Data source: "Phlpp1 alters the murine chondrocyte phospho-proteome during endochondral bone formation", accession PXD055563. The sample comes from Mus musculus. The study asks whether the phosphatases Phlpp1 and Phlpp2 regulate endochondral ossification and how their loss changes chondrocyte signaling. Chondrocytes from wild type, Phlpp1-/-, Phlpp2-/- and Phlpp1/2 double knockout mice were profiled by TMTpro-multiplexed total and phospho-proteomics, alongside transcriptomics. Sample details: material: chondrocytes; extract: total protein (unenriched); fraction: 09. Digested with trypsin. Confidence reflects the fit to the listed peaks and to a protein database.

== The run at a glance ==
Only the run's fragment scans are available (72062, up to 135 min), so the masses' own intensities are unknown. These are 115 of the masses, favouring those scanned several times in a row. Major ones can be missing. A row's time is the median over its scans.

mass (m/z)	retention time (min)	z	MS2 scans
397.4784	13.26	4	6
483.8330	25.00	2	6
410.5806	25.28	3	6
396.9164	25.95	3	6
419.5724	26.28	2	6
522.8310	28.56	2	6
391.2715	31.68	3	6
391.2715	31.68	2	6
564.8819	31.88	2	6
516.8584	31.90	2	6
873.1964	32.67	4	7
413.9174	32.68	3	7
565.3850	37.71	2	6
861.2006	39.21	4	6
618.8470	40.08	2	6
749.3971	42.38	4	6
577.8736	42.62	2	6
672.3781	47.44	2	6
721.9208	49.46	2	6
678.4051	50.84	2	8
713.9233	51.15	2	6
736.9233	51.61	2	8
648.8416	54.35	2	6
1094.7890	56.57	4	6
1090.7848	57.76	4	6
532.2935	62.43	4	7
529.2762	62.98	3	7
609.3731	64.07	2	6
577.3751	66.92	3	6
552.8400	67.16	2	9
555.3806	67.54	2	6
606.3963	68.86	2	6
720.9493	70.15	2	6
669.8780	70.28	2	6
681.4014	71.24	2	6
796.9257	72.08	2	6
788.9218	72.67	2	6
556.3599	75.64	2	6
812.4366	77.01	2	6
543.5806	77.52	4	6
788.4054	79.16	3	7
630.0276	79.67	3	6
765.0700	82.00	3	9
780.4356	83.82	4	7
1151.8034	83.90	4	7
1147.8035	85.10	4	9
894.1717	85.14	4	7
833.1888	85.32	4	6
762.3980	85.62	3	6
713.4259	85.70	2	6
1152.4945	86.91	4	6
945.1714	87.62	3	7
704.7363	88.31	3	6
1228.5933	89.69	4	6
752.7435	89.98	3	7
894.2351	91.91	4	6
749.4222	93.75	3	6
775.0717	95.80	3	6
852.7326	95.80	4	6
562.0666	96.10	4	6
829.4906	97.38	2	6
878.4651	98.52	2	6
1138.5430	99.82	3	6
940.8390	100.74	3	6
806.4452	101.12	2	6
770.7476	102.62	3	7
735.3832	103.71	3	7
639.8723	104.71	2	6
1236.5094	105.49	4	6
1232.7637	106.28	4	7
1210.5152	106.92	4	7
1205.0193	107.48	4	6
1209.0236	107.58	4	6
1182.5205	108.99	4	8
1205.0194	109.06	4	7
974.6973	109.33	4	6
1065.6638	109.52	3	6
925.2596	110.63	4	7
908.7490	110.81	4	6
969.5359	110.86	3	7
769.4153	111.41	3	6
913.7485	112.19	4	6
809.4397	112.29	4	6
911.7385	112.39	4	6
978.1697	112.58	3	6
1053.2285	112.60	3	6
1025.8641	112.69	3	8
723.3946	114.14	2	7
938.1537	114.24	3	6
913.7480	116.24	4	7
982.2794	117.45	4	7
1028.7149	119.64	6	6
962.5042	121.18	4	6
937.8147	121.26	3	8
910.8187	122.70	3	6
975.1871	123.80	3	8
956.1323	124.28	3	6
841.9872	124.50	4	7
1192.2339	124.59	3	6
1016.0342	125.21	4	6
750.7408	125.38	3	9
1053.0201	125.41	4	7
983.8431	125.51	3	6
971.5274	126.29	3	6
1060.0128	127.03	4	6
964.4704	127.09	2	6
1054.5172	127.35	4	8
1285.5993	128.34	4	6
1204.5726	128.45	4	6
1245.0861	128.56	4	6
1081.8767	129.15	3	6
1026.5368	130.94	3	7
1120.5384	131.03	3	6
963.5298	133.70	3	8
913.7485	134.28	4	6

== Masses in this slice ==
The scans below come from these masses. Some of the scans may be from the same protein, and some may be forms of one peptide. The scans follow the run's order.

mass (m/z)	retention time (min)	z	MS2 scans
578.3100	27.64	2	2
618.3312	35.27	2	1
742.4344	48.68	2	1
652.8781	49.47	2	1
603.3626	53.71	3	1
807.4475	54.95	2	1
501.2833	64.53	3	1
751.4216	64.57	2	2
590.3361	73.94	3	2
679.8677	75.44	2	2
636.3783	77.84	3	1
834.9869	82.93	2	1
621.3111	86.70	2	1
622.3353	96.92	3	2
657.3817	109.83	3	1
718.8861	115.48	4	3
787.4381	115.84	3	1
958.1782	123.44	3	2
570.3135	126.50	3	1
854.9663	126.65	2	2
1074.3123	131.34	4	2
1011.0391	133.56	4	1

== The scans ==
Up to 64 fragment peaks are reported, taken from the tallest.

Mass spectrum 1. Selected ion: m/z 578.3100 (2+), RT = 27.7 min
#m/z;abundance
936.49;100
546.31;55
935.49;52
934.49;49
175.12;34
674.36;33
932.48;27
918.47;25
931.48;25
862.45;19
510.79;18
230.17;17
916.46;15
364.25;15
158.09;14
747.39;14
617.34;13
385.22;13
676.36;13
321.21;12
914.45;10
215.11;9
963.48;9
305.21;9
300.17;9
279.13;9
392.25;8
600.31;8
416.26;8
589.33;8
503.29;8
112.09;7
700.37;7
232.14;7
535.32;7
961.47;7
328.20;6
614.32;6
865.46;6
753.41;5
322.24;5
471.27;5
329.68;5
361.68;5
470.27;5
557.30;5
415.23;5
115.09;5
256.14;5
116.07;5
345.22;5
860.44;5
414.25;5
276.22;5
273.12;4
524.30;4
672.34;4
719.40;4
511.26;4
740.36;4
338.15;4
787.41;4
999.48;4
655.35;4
Candidate sequences:
1. (tmtpro)-SM(ox)NSALGR: 0.99
From: Aminoacyl tRNA synthase complex-interacting multifunctional protein 2 (Aimp2, Q8R010)
Fragment annotation:
* 546.31 = parent-CH4SO²⁺
* 175.12 = y1
* 364.25 = a1
* 158.09 = y1-NH3
* 747.39 = b5-CH4SO
* 617.34 = y6
* 676.36 = b4-CH4SO
* 215.11 = y2-NH3
* 963.48 = b7-H2O
* 305.21 = tag ion
* 300.17 = y6-H2O²⁺
* 392.25 = b1
* 600.31 = y6-NH3
* 416.26 = y4
* 589.33 = b3-CH4SO
* 503.29 = y5
* 112.09 = imm(R-NH3)
* 700.37 = y7-CH4SO
* 232.14 = y2
* 328.20 = y3-NH3
* 345.22 = y3
* 740.36 = b4

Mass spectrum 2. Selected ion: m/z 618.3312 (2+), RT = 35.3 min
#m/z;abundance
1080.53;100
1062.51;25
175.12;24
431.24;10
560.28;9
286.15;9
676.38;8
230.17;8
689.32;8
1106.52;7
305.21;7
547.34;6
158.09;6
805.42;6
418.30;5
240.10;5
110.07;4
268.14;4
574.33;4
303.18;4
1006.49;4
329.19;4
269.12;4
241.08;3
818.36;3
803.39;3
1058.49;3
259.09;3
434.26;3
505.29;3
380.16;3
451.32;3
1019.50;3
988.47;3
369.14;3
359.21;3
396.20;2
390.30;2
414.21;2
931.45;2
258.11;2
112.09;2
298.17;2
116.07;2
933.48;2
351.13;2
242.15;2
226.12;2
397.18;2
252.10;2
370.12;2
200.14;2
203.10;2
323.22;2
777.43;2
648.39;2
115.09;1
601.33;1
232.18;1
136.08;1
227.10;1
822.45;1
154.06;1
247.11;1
Candidate sequences:
1. (tmtpro)-LEEEQQR: 0.99
From: Rootletin (Crocc, Q8CJ40) (or a close relative)
Fragment annotation:
* 175.12 = y1
* 431.24 = y3
* 560.28 = y4
* 286.15 = y2-NH3
* 676.38 = b3
* 689.32 = y5
* 305.21 = tag ion
* 547.34 = b2
* 158.09 = y1-NH3
* 805.42 = b4
* 418.30 = b1
* 303.18 = y2
* 818.36 = y6
* 390.30 = a1
* 414.21 = y3-NH3
* 112.09 = imm(R-NH3)
* 933.48 = b5
* 777.43 = a4
* 648.39 = a3

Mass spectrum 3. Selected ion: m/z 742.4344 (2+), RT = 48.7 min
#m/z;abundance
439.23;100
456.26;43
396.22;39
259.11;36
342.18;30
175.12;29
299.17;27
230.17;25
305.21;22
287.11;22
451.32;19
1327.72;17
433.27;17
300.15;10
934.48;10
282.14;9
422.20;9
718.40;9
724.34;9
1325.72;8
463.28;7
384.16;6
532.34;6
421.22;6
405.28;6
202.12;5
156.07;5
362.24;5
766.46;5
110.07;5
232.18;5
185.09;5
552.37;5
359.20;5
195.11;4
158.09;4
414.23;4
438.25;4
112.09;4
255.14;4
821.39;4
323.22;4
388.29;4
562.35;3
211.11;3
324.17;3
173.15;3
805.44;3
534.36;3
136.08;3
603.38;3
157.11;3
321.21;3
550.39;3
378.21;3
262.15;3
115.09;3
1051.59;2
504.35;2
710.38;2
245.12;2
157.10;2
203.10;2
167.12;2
Candidate sequences:
1. (tmtpro)-QVADSEVK(tmtpro): 0.90
From: Rootletin (Crocc, Q8CJ40)
Fragment annotation:
* 305.21 = tag ion
* 451.32 = y1
* 433.27 = b1
* 934.48 = b6
* 718.40 = b4
* 532.34 = b2
* 405.28 = a1
* 766.46 = y4
* 805.44 = b5
* 603.38 = b3
* 550.39 = y2
* 1051.59 = y7
* 504.35 = a2

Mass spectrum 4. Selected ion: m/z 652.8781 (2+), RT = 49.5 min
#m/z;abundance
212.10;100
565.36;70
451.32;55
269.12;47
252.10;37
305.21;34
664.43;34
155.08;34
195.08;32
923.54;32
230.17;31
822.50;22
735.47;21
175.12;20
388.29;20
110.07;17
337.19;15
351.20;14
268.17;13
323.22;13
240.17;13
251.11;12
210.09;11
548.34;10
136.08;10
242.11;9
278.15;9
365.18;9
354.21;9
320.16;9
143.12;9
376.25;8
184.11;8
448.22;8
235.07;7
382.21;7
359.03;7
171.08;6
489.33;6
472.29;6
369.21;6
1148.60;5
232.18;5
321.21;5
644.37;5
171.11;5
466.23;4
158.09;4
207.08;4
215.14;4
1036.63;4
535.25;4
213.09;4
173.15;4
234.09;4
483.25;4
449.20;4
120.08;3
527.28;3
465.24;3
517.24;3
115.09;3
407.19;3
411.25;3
Candidate sequences:
1. NPGITSAVNK(tmtpro): 0.99
From: tRNA (guanine(37)-N(1))-methyltransferase (Trmt5, Q9D0C4)
Fragment annotation:
* 212.10 = b2
* 565.36 = y2
* 451.32 = y1
* 269.12 = b3
* 252.10 = b3-NH3
* 305.21 = tag ion
* 664.43 = y3
* 155.08 = internal PG
* 195.08 = b2-NH3
* 923.54 = y6
* 822.50 = y5
* 735.47 = y4
* 268.17 = internal PGI
* 251.11 = b3-H2O
* 548.34 = y2-NH3
* 365.18 = b4-NH3
* 354.21 = a4
* 143.12 = internal GI-CO
* 184.11 = a2
* 382.21 = b4
* 369.21 = internal PGIT
* 171.11 = internal GI
* 466.23 = b5-NH3
* 215.14 = internal IT
* 1036.63 = y7
* 483.25 = b5
* 527.28 = internal PGITSA
* 465.24 = b5-H2O

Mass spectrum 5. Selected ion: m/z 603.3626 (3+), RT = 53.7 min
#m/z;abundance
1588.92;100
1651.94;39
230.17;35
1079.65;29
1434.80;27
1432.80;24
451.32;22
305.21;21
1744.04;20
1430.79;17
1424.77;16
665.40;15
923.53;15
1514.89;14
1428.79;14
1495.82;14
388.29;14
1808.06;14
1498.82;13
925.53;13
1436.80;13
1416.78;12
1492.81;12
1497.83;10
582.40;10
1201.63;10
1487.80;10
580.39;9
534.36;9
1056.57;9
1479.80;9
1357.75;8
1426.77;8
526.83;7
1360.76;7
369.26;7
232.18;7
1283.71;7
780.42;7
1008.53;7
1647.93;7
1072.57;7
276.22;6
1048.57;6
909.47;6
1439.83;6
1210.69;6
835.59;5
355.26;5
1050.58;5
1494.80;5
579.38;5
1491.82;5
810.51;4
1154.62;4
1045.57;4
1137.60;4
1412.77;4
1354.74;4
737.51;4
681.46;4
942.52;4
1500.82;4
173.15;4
Candidate sequences:
1. (tmtpro)-K(tmtpro)ESFEQK(tmtpro): 0.90
From: Golgin B1 (Golgb1, E9QAH1)
Fragment annotation:
* 451.32 = y1
* 305.21 = tag ion
* 1357.75 = b6
* 369.26 = b1²⁺
* 579.38 = y2
* 737.51 = b1
* 942.52 = y5

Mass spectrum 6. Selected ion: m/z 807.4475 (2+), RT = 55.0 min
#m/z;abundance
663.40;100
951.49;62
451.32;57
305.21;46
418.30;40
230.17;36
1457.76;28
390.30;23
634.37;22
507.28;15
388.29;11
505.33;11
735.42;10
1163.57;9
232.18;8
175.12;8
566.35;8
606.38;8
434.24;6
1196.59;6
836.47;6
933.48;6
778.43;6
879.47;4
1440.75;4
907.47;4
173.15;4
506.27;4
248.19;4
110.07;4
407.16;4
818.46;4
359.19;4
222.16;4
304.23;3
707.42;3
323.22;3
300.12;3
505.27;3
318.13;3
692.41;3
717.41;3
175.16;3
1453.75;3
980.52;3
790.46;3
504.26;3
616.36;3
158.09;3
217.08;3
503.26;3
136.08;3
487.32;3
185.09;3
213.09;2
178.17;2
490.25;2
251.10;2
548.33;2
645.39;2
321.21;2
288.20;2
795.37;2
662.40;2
Candidate sequences:
1. (tmtpro)-LSETTDPDK(tmtpro): 0.99
From: Cysteine--tRNA ligase, cytoplasmic (Cars1, Q9ER72)
Fragment annotation:
* 663.40 = y3
* 951.49 = b6
* 451.32 = y1
* 305.21 = tag ion
* 418.30 = b1
* 390.30 = a1
* 634.37 = b3
* 505.33 = b2
* 735.42 = b4
* 1163.57 = b8
* 566.35 = y2
* 606.38 = a3
* 1196.59 = y8
* 836.47 = b5
* 933.48 = b6-H2O
* 778.43 = y4
* 879.47 = y5
* 818.46 = b5-H2O
* 707.42 = a4
* 300.12 = internal SET-H2O
* 318.13 = internal SET
* 717.41 = b4-H2O
* 980.52 = y6
* 616.36 = b3-H2O
* 217.08 = internal SE
* 487.32 = b2-H2O
* 185.09 = internal DP-CO
* 213.09 = internal DP
* 548.33 = y2-H2O
* 645.39 = y3-H2O

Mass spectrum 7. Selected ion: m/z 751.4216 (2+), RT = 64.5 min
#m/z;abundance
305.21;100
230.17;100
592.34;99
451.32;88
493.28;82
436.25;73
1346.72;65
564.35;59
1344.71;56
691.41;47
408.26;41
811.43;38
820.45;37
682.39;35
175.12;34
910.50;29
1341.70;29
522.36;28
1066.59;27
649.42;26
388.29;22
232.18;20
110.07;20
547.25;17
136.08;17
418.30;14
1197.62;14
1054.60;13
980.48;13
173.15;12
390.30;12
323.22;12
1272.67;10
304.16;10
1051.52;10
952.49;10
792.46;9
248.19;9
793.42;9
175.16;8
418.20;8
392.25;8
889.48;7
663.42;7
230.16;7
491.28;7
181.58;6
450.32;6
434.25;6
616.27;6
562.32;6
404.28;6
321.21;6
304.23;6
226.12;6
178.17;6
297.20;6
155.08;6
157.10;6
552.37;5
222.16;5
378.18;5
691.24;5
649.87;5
Candidate sequences:
1. (tmtpro)-MGVVEC(cam)AK(tmtpro): 0.99
From: Proliferation-associated protein 2G4 (Pa2g4, P50580)
Fragment annotation:
* 305.21 = tag ion
* 592.34 = b3
* 451.32 = y1
* 493.28 = b2
* 436.25 = b1
* 564.35 = a3
* 691.41 = b4
* 408.26 = a1
* 811.43 = y4
* 820.45 = b5
* 682.39 = y3
* 910.50 = y5
* 522.36 = y2
* 1066.59 = y7
* 980.48 = b6
* 1051.52 = b7
* 952.49 = a6
* 792.46 = a5
* 793.42 = y4-H2O
* 663.42 = a4
* 157.10 = internal GV

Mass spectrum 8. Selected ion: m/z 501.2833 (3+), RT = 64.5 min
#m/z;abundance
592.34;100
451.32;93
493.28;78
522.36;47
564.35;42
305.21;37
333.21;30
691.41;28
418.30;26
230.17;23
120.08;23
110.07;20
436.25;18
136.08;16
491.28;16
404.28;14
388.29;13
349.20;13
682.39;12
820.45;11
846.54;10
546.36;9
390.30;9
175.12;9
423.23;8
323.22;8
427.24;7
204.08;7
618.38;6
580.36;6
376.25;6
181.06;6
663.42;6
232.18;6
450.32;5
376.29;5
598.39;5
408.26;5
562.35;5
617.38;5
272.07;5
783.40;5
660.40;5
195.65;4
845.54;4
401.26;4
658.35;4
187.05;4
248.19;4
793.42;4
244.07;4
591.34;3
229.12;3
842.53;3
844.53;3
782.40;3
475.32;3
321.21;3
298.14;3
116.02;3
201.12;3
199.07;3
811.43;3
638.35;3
Same neutral mass as scan 7, in a different charge state and at about the same time. Shared peaks include scan 7's b2, b3, b4, b5, y1, y2, y3 and y4.
Candidate sequences:
1. (tmtpro)-MGVVEC(cam)AK(tmtpro): 0.99
From: Proliferation-associated protein 2G4 (Pa2g4, P50580)
Fragment annotation:
* 592.34 = b3
* 451.32 = y1
* 493.28 = b2
* 522.36 = y2
* 564.35 = a3
* 305.21 = tag ion
* 691.41 = b4
* 436.25 = b1
* 682.39 = y3
* 820.45 = b5
* 663.42 = a4
* 408.26 = a1
* 793.42 = y4-H2O
* 229.12 = internal VE
* 201.12 = internal VE-CO
* 811.43 = y4

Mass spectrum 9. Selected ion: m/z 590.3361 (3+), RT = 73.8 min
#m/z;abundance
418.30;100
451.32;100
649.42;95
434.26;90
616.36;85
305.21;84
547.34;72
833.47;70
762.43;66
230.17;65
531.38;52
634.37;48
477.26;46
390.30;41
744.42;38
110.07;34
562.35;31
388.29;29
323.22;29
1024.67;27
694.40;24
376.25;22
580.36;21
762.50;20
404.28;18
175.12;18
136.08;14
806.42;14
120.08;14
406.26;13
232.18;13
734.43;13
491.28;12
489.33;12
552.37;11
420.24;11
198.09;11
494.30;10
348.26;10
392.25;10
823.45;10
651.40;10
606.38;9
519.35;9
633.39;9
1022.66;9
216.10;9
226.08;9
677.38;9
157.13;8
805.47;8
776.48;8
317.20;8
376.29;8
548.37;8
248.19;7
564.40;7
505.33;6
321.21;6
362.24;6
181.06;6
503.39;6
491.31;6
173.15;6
Candidate sequences:
1. (tmtpro)-ELSQALENEK(tmtpro): 0.99
From: Golgin B1 (Golgb1, E9QAH1)
Fragment annotation:
* 451.32 = y1
* 434.26 = b1
* 616.36 = b3-H2O
* 305.21 = tag ion
* 547.34 = b2
* 833.47 = b5
* 762.43 = b4
* 634.37 = b3
* 744.42 = b4-H2O
* 562.35 = y2-H2O
* 694.40 = y3
* 580.36 = y2
* 806.42 = y4-NH3
* 406.26 = a1
* 734.43 = a4
* 198.09 = internal SQ-H2O
* 823.45 = y4
* 606.38 = a3
* 519.35 = a2
* 216.10 = internal SQ
* 677.38 = y3-NH3
* 805.47 = a5

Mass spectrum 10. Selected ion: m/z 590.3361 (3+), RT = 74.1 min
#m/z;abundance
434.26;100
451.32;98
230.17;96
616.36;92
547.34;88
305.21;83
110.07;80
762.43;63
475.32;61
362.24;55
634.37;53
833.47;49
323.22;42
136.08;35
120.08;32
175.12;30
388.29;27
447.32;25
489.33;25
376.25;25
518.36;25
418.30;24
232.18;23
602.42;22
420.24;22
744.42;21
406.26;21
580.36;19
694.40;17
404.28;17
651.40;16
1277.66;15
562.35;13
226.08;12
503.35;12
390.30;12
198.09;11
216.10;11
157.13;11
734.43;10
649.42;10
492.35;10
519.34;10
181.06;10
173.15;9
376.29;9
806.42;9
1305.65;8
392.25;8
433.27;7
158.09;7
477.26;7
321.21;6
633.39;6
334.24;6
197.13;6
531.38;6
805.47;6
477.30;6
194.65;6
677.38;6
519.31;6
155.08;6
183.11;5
The same precursor as scan 9 and at about the same time. Recurring here: scan 9's b1, b2, b3, b4, b5, y1, y2 and y3.
Candidate sequences:
1. (tmtpro)-ELSQALENEK(tmtpro): 0.99
From: Golgin B1 (Golgb1, E9QAH1)
Fragment annotation:
* 434.26 = b1
* 451.32 = y1
* 616.36 = b3-H2O
* 547.34 = b2
* 305.21 = tag ion
* 762.43 = b4
* 634.37 = b3
* 833.47 = b5
* 744.42 = b4-H2O
* 406.26 = a1
* 580.36 = y2
* 694.40 = y3
* 562.35 = y2-H2O
* 734.43 = a4
* 519.34 = a2
* 806.42 = y4-NH3
* 805.47 = a5
* 677.38 = y3-NH3

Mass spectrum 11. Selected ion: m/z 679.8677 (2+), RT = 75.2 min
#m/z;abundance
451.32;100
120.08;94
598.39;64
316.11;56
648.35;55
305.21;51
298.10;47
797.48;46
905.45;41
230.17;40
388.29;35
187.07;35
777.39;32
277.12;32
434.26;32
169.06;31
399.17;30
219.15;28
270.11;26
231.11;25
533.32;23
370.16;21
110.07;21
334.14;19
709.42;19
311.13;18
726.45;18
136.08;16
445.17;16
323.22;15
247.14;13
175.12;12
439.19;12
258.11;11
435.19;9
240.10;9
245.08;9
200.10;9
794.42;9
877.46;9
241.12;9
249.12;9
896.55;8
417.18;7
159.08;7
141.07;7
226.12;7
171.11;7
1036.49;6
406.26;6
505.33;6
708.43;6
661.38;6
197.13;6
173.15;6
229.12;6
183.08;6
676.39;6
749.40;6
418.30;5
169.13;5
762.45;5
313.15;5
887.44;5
Candidate sequences:
1. EGEFVAQFK(tmtpro): 0.99
From: Proliferation-associated protein 2G4 (Pa2g4, P50580)
Fragment annotation:
* 451.32 = y1
* 120.08 = imm(F)
* 598.39 = y2
* 316.11 = b3
* 305.21 = tag ion
* 298.10 = b3-H2O
* 797.48 = y4
* 187.07 = b2
* 277.12 = internal EF
* 169.06 = b2-H2O
* 219.15 = internal FV-CO
* 334.14 = internal GEF
* 709.42 = y3-NH3
* 726.45 = y3
* 445.17 = b4-H2O
* 247.14 = internal FV
* 200.10 = internal AQ
* 249.12 = internal EF-CO
* 896.55 = y5
* 159.08 = a2
* 171.11 = internal VA
* 708.43 = y3-H2O

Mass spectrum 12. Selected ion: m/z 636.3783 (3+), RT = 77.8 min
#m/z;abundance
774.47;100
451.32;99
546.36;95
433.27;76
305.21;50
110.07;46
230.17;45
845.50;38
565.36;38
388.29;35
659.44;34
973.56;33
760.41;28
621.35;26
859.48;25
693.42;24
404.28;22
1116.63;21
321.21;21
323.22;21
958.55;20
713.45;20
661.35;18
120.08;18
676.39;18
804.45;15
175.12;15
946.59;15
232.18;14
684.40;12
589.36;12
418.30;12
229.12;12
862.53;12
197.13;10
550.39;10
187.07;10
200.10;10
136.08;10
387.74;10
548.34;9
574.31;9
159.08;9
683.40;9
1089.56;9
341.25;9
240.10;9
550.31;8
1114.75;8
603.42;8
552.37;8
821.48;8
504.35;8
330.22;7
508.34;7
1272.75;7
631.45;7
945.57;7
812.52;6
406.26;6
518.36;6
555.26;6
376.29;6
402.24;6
Candidate sequences:
1. (tmtpro)-QLLDAQLQQNK(tmtpro): 0.99
From: Golgin B1 (Golgb1, E9QAH1)
Fragment annotation:
* 774.47 = b4
* 451.32 = y1
* 546.36 = b2
* 433.27 = b1
* 305.21 = tag ion
* 845.50 = b5
* 565.36 = y2
* 659.44 = b3
* 973.56 = b6
* 693.42 = y3
* 1116.63 = y7-NH3
* 676.39 = y3-NH3
* 804.45 = y4-NH3
* 229.12 = internal LD
* 187.07 = internal DA
* 200.10 = internal AQ
* 548.34 = y2-NH3
* 159.08 = internal DA-CO
* 821.48 = y4
* 631.45 = a3
* 945.57 = a6
* 518.36 = a2

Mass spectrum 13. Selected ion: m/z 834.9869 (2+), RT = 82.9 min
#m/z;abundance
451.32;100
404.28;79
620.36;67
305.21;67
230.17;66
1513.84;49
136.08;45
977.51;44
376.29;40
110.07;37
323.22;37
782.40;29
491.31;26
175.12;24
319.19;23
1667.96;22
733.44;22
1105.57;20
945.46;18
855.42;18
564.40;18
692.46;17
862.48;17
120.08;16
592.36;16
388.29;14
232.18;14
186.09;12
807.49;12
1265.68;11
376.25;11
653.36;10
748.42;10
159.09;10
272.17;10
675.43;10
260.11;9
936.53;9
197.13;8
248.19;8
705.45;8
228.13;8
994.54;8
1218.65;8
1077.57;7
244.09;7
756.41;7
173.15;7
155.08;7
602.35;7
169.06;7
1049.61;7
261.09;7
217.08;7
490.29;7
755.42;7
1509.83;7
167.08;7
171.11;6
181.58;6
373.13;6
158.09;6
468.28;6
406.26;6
Candidate sequences:
1. (tmtpro)-VSEIEDQLK(tmtpro): 0.99
From: Golgin B1 (Golgb1, E9QAH1)
Fragment annotation:
* 451.32 = y1
* 404.28 = b1
* 620.36 = b3
* 305.21 = tag ion
* 977.51 = b6
* 376.29 = a1
* 491.31 = b2
* 733.44 = b4
* 1105.57 = b7
* 564.40 = y2
* 692.46 = y3
* 862.48 = b5
* 592.36 = a3
* 807.49 = y4
* 1265.68 = y8
* 675.43 = y3-NH3
* 936.53 = y5
* 705.45 = a4
* 1218.65 = b8
* 1077.57 = a7
* 244.09 = internal DQ
* 602.35 = b3-H2O
* 1049.61 = y6
* 217.08 = internal SE
* 373.13 = internal EDQ

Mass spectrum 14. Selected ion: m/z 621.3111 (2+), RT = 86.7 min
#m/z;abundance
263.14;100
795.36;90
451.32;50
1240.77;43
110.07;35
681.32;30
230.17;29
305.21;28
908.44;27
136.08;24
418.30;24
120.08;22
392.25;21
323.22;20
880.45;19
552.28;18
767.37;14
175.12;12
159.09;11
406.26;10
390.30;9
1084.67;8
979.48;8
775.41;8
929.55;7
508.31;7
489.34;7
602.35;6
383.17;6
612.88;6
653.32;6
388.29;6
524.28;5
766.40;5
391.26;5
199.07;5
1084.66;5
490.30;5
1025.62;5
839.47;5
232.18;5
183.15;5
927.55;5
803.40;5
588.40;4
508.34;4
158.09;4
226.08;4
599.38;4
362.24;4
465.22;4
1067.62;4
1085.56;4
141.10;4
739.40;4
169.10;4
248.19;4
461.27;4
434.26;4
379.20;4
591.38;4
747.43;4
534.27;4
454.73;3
Candidate sequences:
1. (tmtpro)-SC(cam)ENLAPF: 0.98
From: Aminoacyl tRNA synthase complex-interacting multifunctional protein 2 (Aimp2, Q8R010)
Fragment annotation:
* 263.14 = y2
* 795.36 = b4
* 681.32 = b3
* 305.21 = tag ion
* 908.44 = b5
* 120.08 = imm(F)
* 392.25 = b1
* 880.45 = a5
* 552.28 = b2
* 767.37 = a4
* 979.48 = b6
* 653.32 = a3
* 524.28 = a2
* 534.27 = b2-H2O

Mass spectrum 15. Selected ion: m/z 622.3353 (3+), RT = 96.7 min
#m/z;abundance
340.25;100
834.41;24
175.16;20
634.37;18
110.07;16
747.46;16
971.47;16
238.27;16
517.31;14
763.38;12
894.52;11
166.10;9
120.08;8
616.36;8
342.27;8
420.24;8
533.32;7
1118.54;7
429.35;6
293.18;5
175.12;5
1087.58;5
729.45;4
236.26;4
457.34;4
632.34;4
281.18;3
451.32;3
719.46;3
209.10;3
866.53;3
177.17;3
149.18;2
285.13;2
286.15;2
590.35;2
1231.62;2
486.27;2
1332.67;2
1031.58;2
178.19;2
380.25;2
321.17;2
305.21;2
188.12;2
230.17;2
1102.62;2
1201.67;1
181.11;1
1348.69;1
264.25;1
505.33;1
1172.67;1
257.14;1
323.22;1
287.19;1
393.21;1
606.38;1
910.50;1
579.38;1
Candidate sequences:
1. (tmtpro)-DITLFHAMDTLQR: 0.99
From: Metastasis-associated protein MTA2 (Mta2, Q9R190)
Fragment annotation:
* 834.41 = y7
* 634.37 = b3
* 110.07 = imm(H)
* 747.46 = b4
* 971.47 = y8
* 517.31 = y4
* 763.38 = y6
* 894.52 = b5
* 120.08 = imm(F)
* 616.36 = b3-H2O
* 420.24 = b1
* 533.32 = b2
* 1118.54 = y9
* 175.12 = y1
* 729.45 = b4-H2O
* 632.34 = y5
* 719.46 = a4
* 209.10 = internal HA
* 866.53 = a5
* 285.13 = internal FH
* 286.15 = y2-NH3
* 1231.62 = y10
* 1332.67 = y11
* 1031.58 = b6
* 305.21 = tag ion
* 1102.62 = b7
* 181.11 = internal HA-CO
* 1348.69 = b9
* 505.33 = a2
* 257.14 = internal FH-CO
* 606.38 = a3

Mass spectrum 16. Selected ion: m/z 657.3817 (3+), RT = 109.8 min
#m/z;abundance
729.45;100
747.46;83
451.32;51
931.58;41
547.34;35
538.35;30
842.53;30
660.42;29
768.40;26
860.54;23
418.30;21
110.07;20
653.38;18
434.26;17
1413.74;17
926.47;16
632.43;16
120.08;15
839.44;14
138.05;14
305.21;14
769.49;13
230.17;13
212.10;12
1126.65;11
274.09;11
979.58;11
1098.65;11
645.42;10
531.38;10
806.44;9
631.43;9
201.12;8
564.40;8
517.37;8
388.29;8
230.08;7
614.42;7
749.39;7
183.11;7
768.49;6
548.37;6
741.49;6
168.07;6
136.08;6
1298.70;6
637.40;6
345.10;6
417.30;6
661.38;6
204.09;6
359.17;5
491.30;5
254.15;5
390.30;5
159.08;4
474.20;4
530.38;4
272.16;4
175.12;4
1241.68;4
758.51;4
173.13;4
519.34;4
Candidate sequences:
1. (tmtpro)-ELISLALSADDSK(tmtpro): 0.99
From: tRNA (32-2'-O)-methyltransferase regulator THADA (Thada, A8C756)
Fragment annotation:
* 729.45 = b4-H2O
* 747.46 = b4
* 451.32 = y1
* 931.58 = b6
* 547.34 = b2
* 538.35 = y2
* 842.53 = b5-H2O
* 660.42 = b3
* 768.40 = y4
* 860.54 = b5
* 653.38 = y3
* 434.26 = b1
* 926.47 = y6
* 632.43 = a3
* 839.44 = y5
* 305.21 = tag ion
* 201.12 = internal IS
* 183.11 = internal IS-H2O
* 254.15 = internal SLA-H2O
* 159.08 = internal SA
* 272.16 = internal SLA
* 173.13 = internal IS-CO
* 519.34 = a2

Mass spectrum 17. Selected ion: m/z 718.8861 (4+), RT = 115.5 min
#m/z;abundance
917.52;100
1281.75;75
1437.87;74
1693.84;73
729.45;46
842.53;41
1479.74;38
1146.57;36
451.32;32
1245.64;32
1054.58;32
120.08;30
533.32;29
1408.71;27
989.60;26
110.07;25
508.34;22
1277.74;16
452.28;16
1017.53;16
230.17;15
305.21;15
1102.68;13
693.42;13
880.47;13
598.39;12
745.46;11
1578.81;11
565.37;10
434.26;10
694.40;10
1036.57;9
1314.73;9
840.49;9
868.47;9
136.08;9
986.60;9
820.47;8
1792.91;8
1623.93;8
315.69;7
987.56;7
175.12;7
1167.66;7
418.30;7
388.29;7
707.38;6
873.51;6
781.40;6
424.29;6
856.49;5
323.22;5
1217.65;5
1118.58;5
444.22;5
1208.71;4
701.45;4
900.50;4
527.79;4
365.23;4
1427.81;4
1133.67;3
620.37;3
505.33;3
Candidate sequences:
1. (tmtpro)-AEFEVHEVYAVDVLVSSGEGK(tmtpro): 0.99
From: Proliferation-associated protein 2G4 (Pa2g4, P50580)
Fragment annotation:
* 1693.84 = b12
* 1479.74 = b10
* 1146.57 = b7
* 451.32 = y1
* 1245.64 = b8
* 120.08 = imm(F)
* 1408.71 = b9
* 110.07 = imm(H)
* 508.34 = y2
* 1017.53 = b6
* 305.21 = tag ion
* 880.47 = b5
* 1578.81 = b11
* 694.40 = y4
* 868.47 = y6
* 136.08 = imm(Y)
* 1792.91 = b13
* 781.40 = b4
* 1217.65 = a8
* 1118.58 = b18²⁺
Likely also present: (tmtpro)-EVPVIFIHPLNTGLFR (3+, m/z 719.42): y1 175.12, b2 533.32, y6 707.38, b4 729.45, y7 820.47, b5 842.53, y8 917.52, b6 989.60, y9 1054.58, b7 1102.68, y10 1167.66, y11 1314.73, y12 1427.81, y14 1623.93

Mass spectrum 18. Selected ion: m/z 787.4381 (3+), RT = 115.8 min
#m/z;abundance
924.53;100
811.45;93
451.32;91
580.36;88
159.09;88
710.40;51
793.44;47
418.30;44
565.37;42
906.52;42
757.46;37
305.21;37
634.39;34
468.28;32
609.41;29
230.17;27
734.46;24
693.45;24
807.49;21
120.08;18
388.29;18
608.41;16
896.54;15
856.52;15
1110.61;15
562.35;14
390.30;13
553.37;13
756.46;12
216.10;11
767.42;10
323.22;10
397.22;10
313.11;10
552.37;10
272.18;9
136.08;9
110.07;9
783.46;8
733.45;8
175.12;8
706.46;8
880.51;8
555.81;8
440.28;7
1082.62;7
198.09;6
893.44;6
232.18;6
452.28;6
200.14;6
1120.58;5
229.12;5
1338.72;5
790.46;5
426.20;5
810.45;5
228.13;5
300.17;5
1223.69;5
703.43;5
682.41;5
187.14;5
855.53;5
Candidate sequences:
1. (tmtpro)-YLETLWLDNTNLEK(tmtpro): 0.99
From: Chondroadherin (Chad, O55226)
Fragment annotation:
* 924.53 = b5
* 811.45 = b4
* 451.32 = y1
* 580.36 = y2
* 159.09 = imm(W)
* 710.40 = b3
* 793.44 = b4-H2O
* 906.52 = b5-H2O
* 305.21 = tag ion
* 468.28 = b1
* 693.45 = y3
* 807.49 = y4
* 896.54 = a5
* 1110.61 = b6
* 562.35 = y2-H2O
* 553.37 = a2
* 216.10 = internal NT
* 272.18 = internal LW-CO
* 136.08 = imm(Y)
* 783.46 = a4
* 440.28 = a1
* 1082.62 = a6
* 198.09 = internal NT-H2O
* 200.14 = internal NL-CO
* 1120.58 = y7-NH3
* 229.12 = internal LD
* 1338.72 = b8
* 790.46 = y4-NH3
* 228.13 = internal NL
* 300.17 = internal LW
* 1223.69 = b7
* 682.41 = a3

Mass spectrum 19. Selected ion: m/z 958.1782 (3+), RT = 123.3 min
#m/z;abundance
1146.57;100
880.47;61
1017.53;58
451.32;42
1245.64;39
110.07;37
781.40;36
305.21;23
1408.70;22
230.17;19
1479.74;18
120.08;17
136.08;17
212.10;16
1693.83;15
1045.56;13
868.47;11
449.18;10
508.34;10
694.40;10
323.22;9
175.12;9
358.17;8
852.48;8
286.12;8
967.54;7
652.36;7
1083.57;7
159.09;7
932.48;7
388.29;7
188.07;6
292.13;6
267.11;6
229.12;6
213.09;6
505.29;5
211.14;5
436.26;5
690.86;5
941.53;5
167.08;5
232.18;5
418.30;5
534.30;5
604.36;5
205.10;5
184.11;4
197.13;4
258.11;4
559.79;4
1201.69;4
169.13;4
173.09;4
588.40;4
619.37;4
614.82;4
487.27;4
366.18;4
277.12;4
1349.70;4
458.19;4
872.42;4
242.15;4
The same neutral mass as scan 17, at another charge, but 8 min later. Shared peaks include that scan's b8, b9, b10, b12, y1, y2, y4 and y6.
Candidate sequences:
1. (tmtpro)-AEFEVHEVYAVDVLVSSGEGK(tmtpro): 0.99
From: Proliferation-associated protein 2G4 (Pa2g4, P50580)
Fragment annotation:
* 1146.57 = b7
* 880.47 = b5
* 1017.53 = b6
* 451.32 = y1
* 1245.64 = b8
* 110.07 = imm(H)
* 781.40 = b4
* 305.21 = tag ion
* 1408.70 = b9
* 1479.74 = b10
* 120.08 = imm(F)
* 136.08 = imm(Y)
* 1693.83 = b12
* 868.47 = y6
* 508.34 = y2
* 694.40 = y4
* 852.48 = a5
* 967.54 = y7
* 652.36 = b3
* 267.11 = internal HE
* 229.12 = internal EV
* 505.29 = b2
* 619.37 = y3-H2O
* 366.18 = internal EVH
* 277.12 = internal EF

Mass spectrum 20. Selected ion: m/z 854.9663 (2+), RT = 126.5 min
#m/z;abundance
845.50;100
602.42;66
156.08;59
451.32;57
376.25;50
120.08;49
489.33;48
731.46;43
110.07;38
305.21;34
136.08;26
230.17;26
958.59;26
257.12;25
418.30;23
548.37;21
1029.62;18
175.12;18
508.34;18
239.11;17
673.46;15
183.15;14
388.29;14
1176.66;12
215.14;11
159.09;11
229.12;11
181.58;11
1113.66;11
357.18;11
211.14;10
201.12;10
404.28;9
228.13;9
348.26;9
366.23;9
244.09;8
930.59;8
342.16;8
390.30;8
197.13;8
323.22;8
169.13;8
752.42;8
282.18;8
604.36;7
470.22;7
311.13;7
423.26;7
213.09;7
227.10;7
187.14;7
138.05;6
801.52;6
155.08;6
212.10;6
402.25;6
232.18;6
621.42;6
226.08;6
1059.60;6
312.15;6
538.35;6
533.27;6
Candidate sequences:
1. (tmtpro)-ALLENIAM(ox)YLTH: 0.99
From: Cysteine--tRNA ligase, cytoplasmic (Cars1, Q9ER72)
Fragment annotation:
* 845.50 = b5
* 602.42 = b3
* 156.08 = y1
* 376.25 = b1
* 489.33 = b2
* 731.46 = b4
* 110.07 = imm(H)
* 305.21 = tag ion
* 136.08 = imm(Y)
* 958.59 = b6
* 257.12 = y2
* 1029.62 = b7
* 239.11 = y2-H2O
* 1176.66 = b8
* 215.14 = internal LT
* 357.18 = internal LEN
* 228.13 = internal NI
* 348.26 = a1
* 244.09 = internal EN
* 930.59 = a6
* 197.13 = internal LT-H2O
* 187.14 = internal LT-CO
* 226.08 = internal EN-H2O
* 533.27 = y4

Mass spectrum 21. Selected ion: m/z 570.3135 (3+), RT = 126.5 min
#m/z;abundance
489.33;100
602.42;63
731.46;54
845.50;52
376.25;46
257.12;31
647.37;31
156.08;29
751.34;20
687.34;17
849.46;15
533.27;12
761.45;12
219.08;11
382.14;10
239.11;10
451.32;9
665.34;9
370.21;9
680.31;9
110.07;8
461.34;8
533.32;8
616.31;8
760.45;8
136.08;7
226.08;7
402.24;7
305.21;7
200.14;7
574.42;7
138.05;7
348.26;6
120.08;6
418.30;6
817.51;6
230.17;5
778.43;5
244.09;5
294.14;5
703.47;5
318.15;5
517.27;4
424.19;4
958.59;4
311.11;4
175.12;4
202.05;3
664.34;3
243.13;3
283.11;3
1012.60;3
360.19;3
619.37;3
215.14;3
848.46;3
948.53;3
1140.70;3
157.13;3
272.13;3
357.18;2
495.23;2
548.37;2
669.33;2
The same neutral mass as scan 20, in a different charge state and at about the same time. The peaks in common include that scan's b2, b3, b4, b5, b6, y1, y2 and y4.
Candidate sequences:
1. (tmtpro)-ALLENIAM(ox)YLTH: 0.99
From: Cysteine--tRNA ligase, cytoplasmic (Cars1, Q9ER72)
Fragment annotation:
* 489.33 = b2
* 602.42 = b3
* 731.46 = b4
* 845.50 = b5
* 376.25 = b1
* 257.12 = y2
* 156.08 = y1
* 751.34 = y6
* 687.34 = y6-CH4SO
* 533.27 = y4
* 219.08 = internal AM(ox)
* 382.14 = internal AM(ox)Y
* 239.11 = y2-H2O
* 370.21 = y3
* 680.31 = y5
* 110.07 = imm(H)
* 461.34 = a2
* 616.31 = y5-CH4SO
* 136.08 = imm(Y)
* 226.08 = internal EN-H2O
* 305.21 = tag ion
* 574.42 = a3
* 348.26 = a1
* 817.51 = a5
* 244.09 = internal EN
* 703.47 = a4
* 424.19 = internal M(ox)YL
* 958.59 = b6
* 311.11 = internal M(ox)Y
* 243.13 = internal LE
* 283.11 = internal M(ox)Y-CO
* 1012.60 = b7-NH3
* 215.14 = internal LT
* 357.18 = internal LEN
* 495.23 = internal IAM(ox)Y

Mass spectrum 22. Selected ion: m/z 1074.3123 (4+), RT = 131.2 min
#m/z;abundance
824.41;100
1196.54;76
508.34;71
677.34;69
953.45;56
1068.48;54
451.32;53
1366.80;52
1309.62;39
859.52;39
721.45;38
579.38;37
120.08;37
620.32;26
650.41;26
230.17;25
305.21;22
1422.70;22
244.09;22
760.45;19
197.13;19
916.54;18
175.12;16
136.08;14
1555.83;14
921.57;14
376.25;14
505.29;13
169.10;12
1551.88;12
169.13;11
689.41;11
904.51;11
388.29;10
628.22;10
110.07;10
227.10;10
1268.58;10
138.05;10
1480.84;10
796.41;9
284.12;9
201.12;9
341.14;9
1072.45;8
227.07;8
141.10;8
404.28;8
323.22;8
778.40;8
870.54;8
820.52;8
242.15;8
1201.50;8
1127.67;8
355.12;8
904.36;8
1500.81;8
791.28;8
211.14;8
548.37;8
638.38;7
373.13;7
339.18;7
Candidate sequences:
1. (tmtpro)-AEDGFEDQILIPVPAPAGGDDDYIEQTLVTVAAAGK(tmtpro): 0.90
From: Transcriptional repressor protein YY1 (Yy1, Q00899)
Fragment annotation:
* 824.41 = b5
* 1196.54 = b8
* 508.34 = y2
* 677.34 = b4
* 953.45 = b6
* 1068.48 = b7
* 451.32 = y1
* 1309.62 = b9
* 721.45 = y5
* 579.38 = y3
* 120.08 = imm(F)
* 620.32 = b3
* 650.41 = y4
* 305.21 = tag ion
* 1422.70 = b10
* 244.09 = internal DQ
* 197.13 = internal PV
* 136.08 = imm(Y)
* 921.57 = y7
* 376.25 = b1
* 505.29 = b2
* 169.10 = internal PA
* 169.13 = internal PV-CO
* 796.41 = a5
* 201.12 = internal VT
* 141.10 = internal PA-CO
* 820.52 = y6
* 242.15 = internal QI
* 355.12 = internal EDQ-H2O
* 211.14 = internal IP
* 373.13 = internal EDQ

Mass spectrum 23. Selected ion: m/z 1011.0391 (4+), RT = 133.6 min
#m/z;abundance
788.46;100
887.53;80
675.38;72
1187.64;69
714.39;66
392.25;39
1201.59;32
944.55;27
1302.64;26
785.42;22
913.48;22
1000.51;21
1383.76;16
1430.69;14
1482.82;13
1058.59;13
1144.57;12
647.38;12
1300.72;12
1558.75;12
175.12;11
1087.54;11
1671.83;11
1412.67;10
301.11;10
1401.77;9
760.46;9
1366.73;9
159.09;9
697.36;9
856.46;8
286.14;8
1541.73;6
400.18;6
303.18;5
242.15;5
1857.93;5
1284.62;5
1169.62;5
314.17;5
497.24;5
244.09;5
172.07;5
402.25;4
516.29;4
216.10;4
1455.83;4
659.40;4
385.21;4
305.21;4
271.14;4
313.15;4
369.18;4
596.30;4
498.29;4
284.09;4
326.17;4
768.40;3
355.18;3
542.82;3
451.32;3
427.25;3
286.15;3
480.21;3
Candidate sequences:
1. (tmtpro)-SPWLVGNELTVADVVLWSVLQQTGGSSGAAPTNVQR: 0.99
From: Aminoacyl tRNA synthase complex-interacting multifunctional protein 2 (Aimp2, Q8R010)
Fragment annotation:
* 788.46 = b4
* 887.53 = b5
* 675.38 = b3
* 1187.64 = b8
* 714.39 = y6
* 392.25 = b1
* 1201.59 = y13
* 944.55 = b6
* 1302.64 = y14
* 785.42 = y7
* 913.48 = y9
* 1000.51 = y10
* 1383.76 = b10-H2O
* 1430.69 = y15
* 1482.82 = b11-H2O
* 1058.59 = b7
* 1144.57 = y12
* 647.38 = a3
* 1300.72 = b9
* 1558.75 = y16
* 175.12 = y1
* 1087.54 = y11
* 1671.83 = y17
* 1412.67 = y15-H2O
* 301.11 = internal GNE
* 1401.77 = b10
* 760.46 = a4
* 159.09 = imm(W)
* 697.36 = y6-NH3
* 856.46 = y8
* 286.14 = internal VAD
* 1541.73 = y16-NH3
* 400.18 = internal VGNE
* 303.18 = y2
* 242.15 = internal LQ
* 1857.93 = y19
* 1284.62 = y14-H2O
* 1169.62 = b8-H2O
* 314.17 = internal DVV
* 244.09 = internal NE
* 172.07 = internal GN
* 402.25 = y3
* 516.29 = y4
* 216.10 = internal TN
* 385.21 = internal VADV
* 305.21 = tag ion
* 271.14 = internal VGN
* 313.15 = internal PTN
* 768.40 = y7-NH3
* 427.25 = internal DVVL
* 286.15 = y2-NH3

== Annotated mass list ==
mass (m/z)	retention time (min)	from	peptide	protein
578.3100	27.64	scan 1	(tmtpro)-SM(ox)NSALGR	Aimp2
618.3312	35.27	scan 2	(tmtpro)-LEEEQQR	Crocc (or a close relative)
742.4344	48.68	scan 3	(tmtpro)-QVADSEVK(tmtpro)	Crocc
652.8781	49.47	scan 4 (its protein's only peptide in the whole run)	NPGITSAVNK(tmtpro)	Trmt5 (rests on one peptide)
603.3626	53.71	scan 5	(tmtpro)-K(tmtpro)ESFEQK(tmtpro)	Golgb1
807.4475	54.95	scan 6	(tmtpro)-LSETTDPDK(tmtpro)	Cars1
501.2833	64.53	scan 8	(tmtpro)-MGVVEC(cam)AK(tmtpro)	Pa2g4
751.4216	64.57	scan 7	(tmtpro)-MGVVEC(cam)AK(tmtpro)	Pa2g4
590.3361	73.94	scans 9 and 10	(tmtpro)-ELSQALENEK(tmtpro)	Golgb1
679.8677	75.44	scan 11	EGEFVAQFK(tmtpro)	Pa2g4
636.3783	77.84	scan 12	(tmtpro)-QLLDAQLQQNK(tmtpro)	Golgb1
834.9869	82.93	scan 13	(tmtpro)-VSEIEDQLK(tmtpro)	Golgb1
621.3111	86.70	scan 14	(tmtpro)-SC(cam)ENLAPF	Aimp2
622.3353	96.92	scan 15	(tmtpro)-DITLFHAMDTLQR	Mta2
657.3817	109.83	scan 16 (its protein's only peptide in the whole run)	(tmtpro)-ELISLALSADDSK(tmtpro)	Thada (rests on one peptide)
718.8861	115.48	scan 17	(tmtpro)-AEFEVHEVYAVDVLVSSGEGK(tmtpro)	Pa2g4
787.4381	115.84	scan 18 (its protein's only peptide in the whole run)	(tmtpro)-YLETLWLDNTNLEK(tmtpro)	Chad (rests on one peptide)
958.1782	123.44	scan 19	(tmtpro)-AEFEVHEVYAVDVLVSSGEGK(tmtpro)	Pa2g4
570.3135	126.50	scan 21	(tmtpro)-ALLENIAM(ox)YLTH	Cars1
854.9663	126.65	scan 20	(tmtpro)-ALLENIAM(ox)YLTH	Cars1
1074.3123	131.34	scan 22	(tmtpro)-AEDGFEDQILIPVPAPAGGDDDYIEQTLVTVAAAGK(tmtpro)	Yy1
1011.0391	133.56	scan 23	(tmtpro)-SPWLVGNELTVADVVLWSVLQQTGGSSGAAPTNVQR	Aimp2

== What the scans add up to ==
- Scans 1, 14 and 23: 3 peptides of Aminoacyl tRNA synthase complex-interacting multifunctional protein 2 (Aimp2, Q8R010). These scans cover residues 258-301 and 305-312 of its 320 residues.
- Scans 2 and 3: 2 peptides of Rootletin (Crocc, Q8CJ40). These scans cover residues 224-230 and 1685-1692 of its 2009 residues. 1 of the peptides could also come from a close relative.
- Scans 5, 9, 10, 12 and 13: 4 peptides of Golgin B1 (Golgb1, E9QAH1). These scans cover residues 1808-1817, 2397-2403, 2500-2510 and 2613-2621 of its 3197 residues.
- Scans 6, 20 and 21: 2 peptides of Cysteine--tRNA ligase, cytoplasmic (Cars1, Q9ER72). These scans cover residues 223-231 and 625-636 of its 831 residues.
- Scans 7, 8, 11, 17 and 19: 3 peptides of Proliferation-associated protein 2G4 (Pa2g4, P50580). These scans cover residues 216-236, 291-298 and 312-320 of its 394 residues.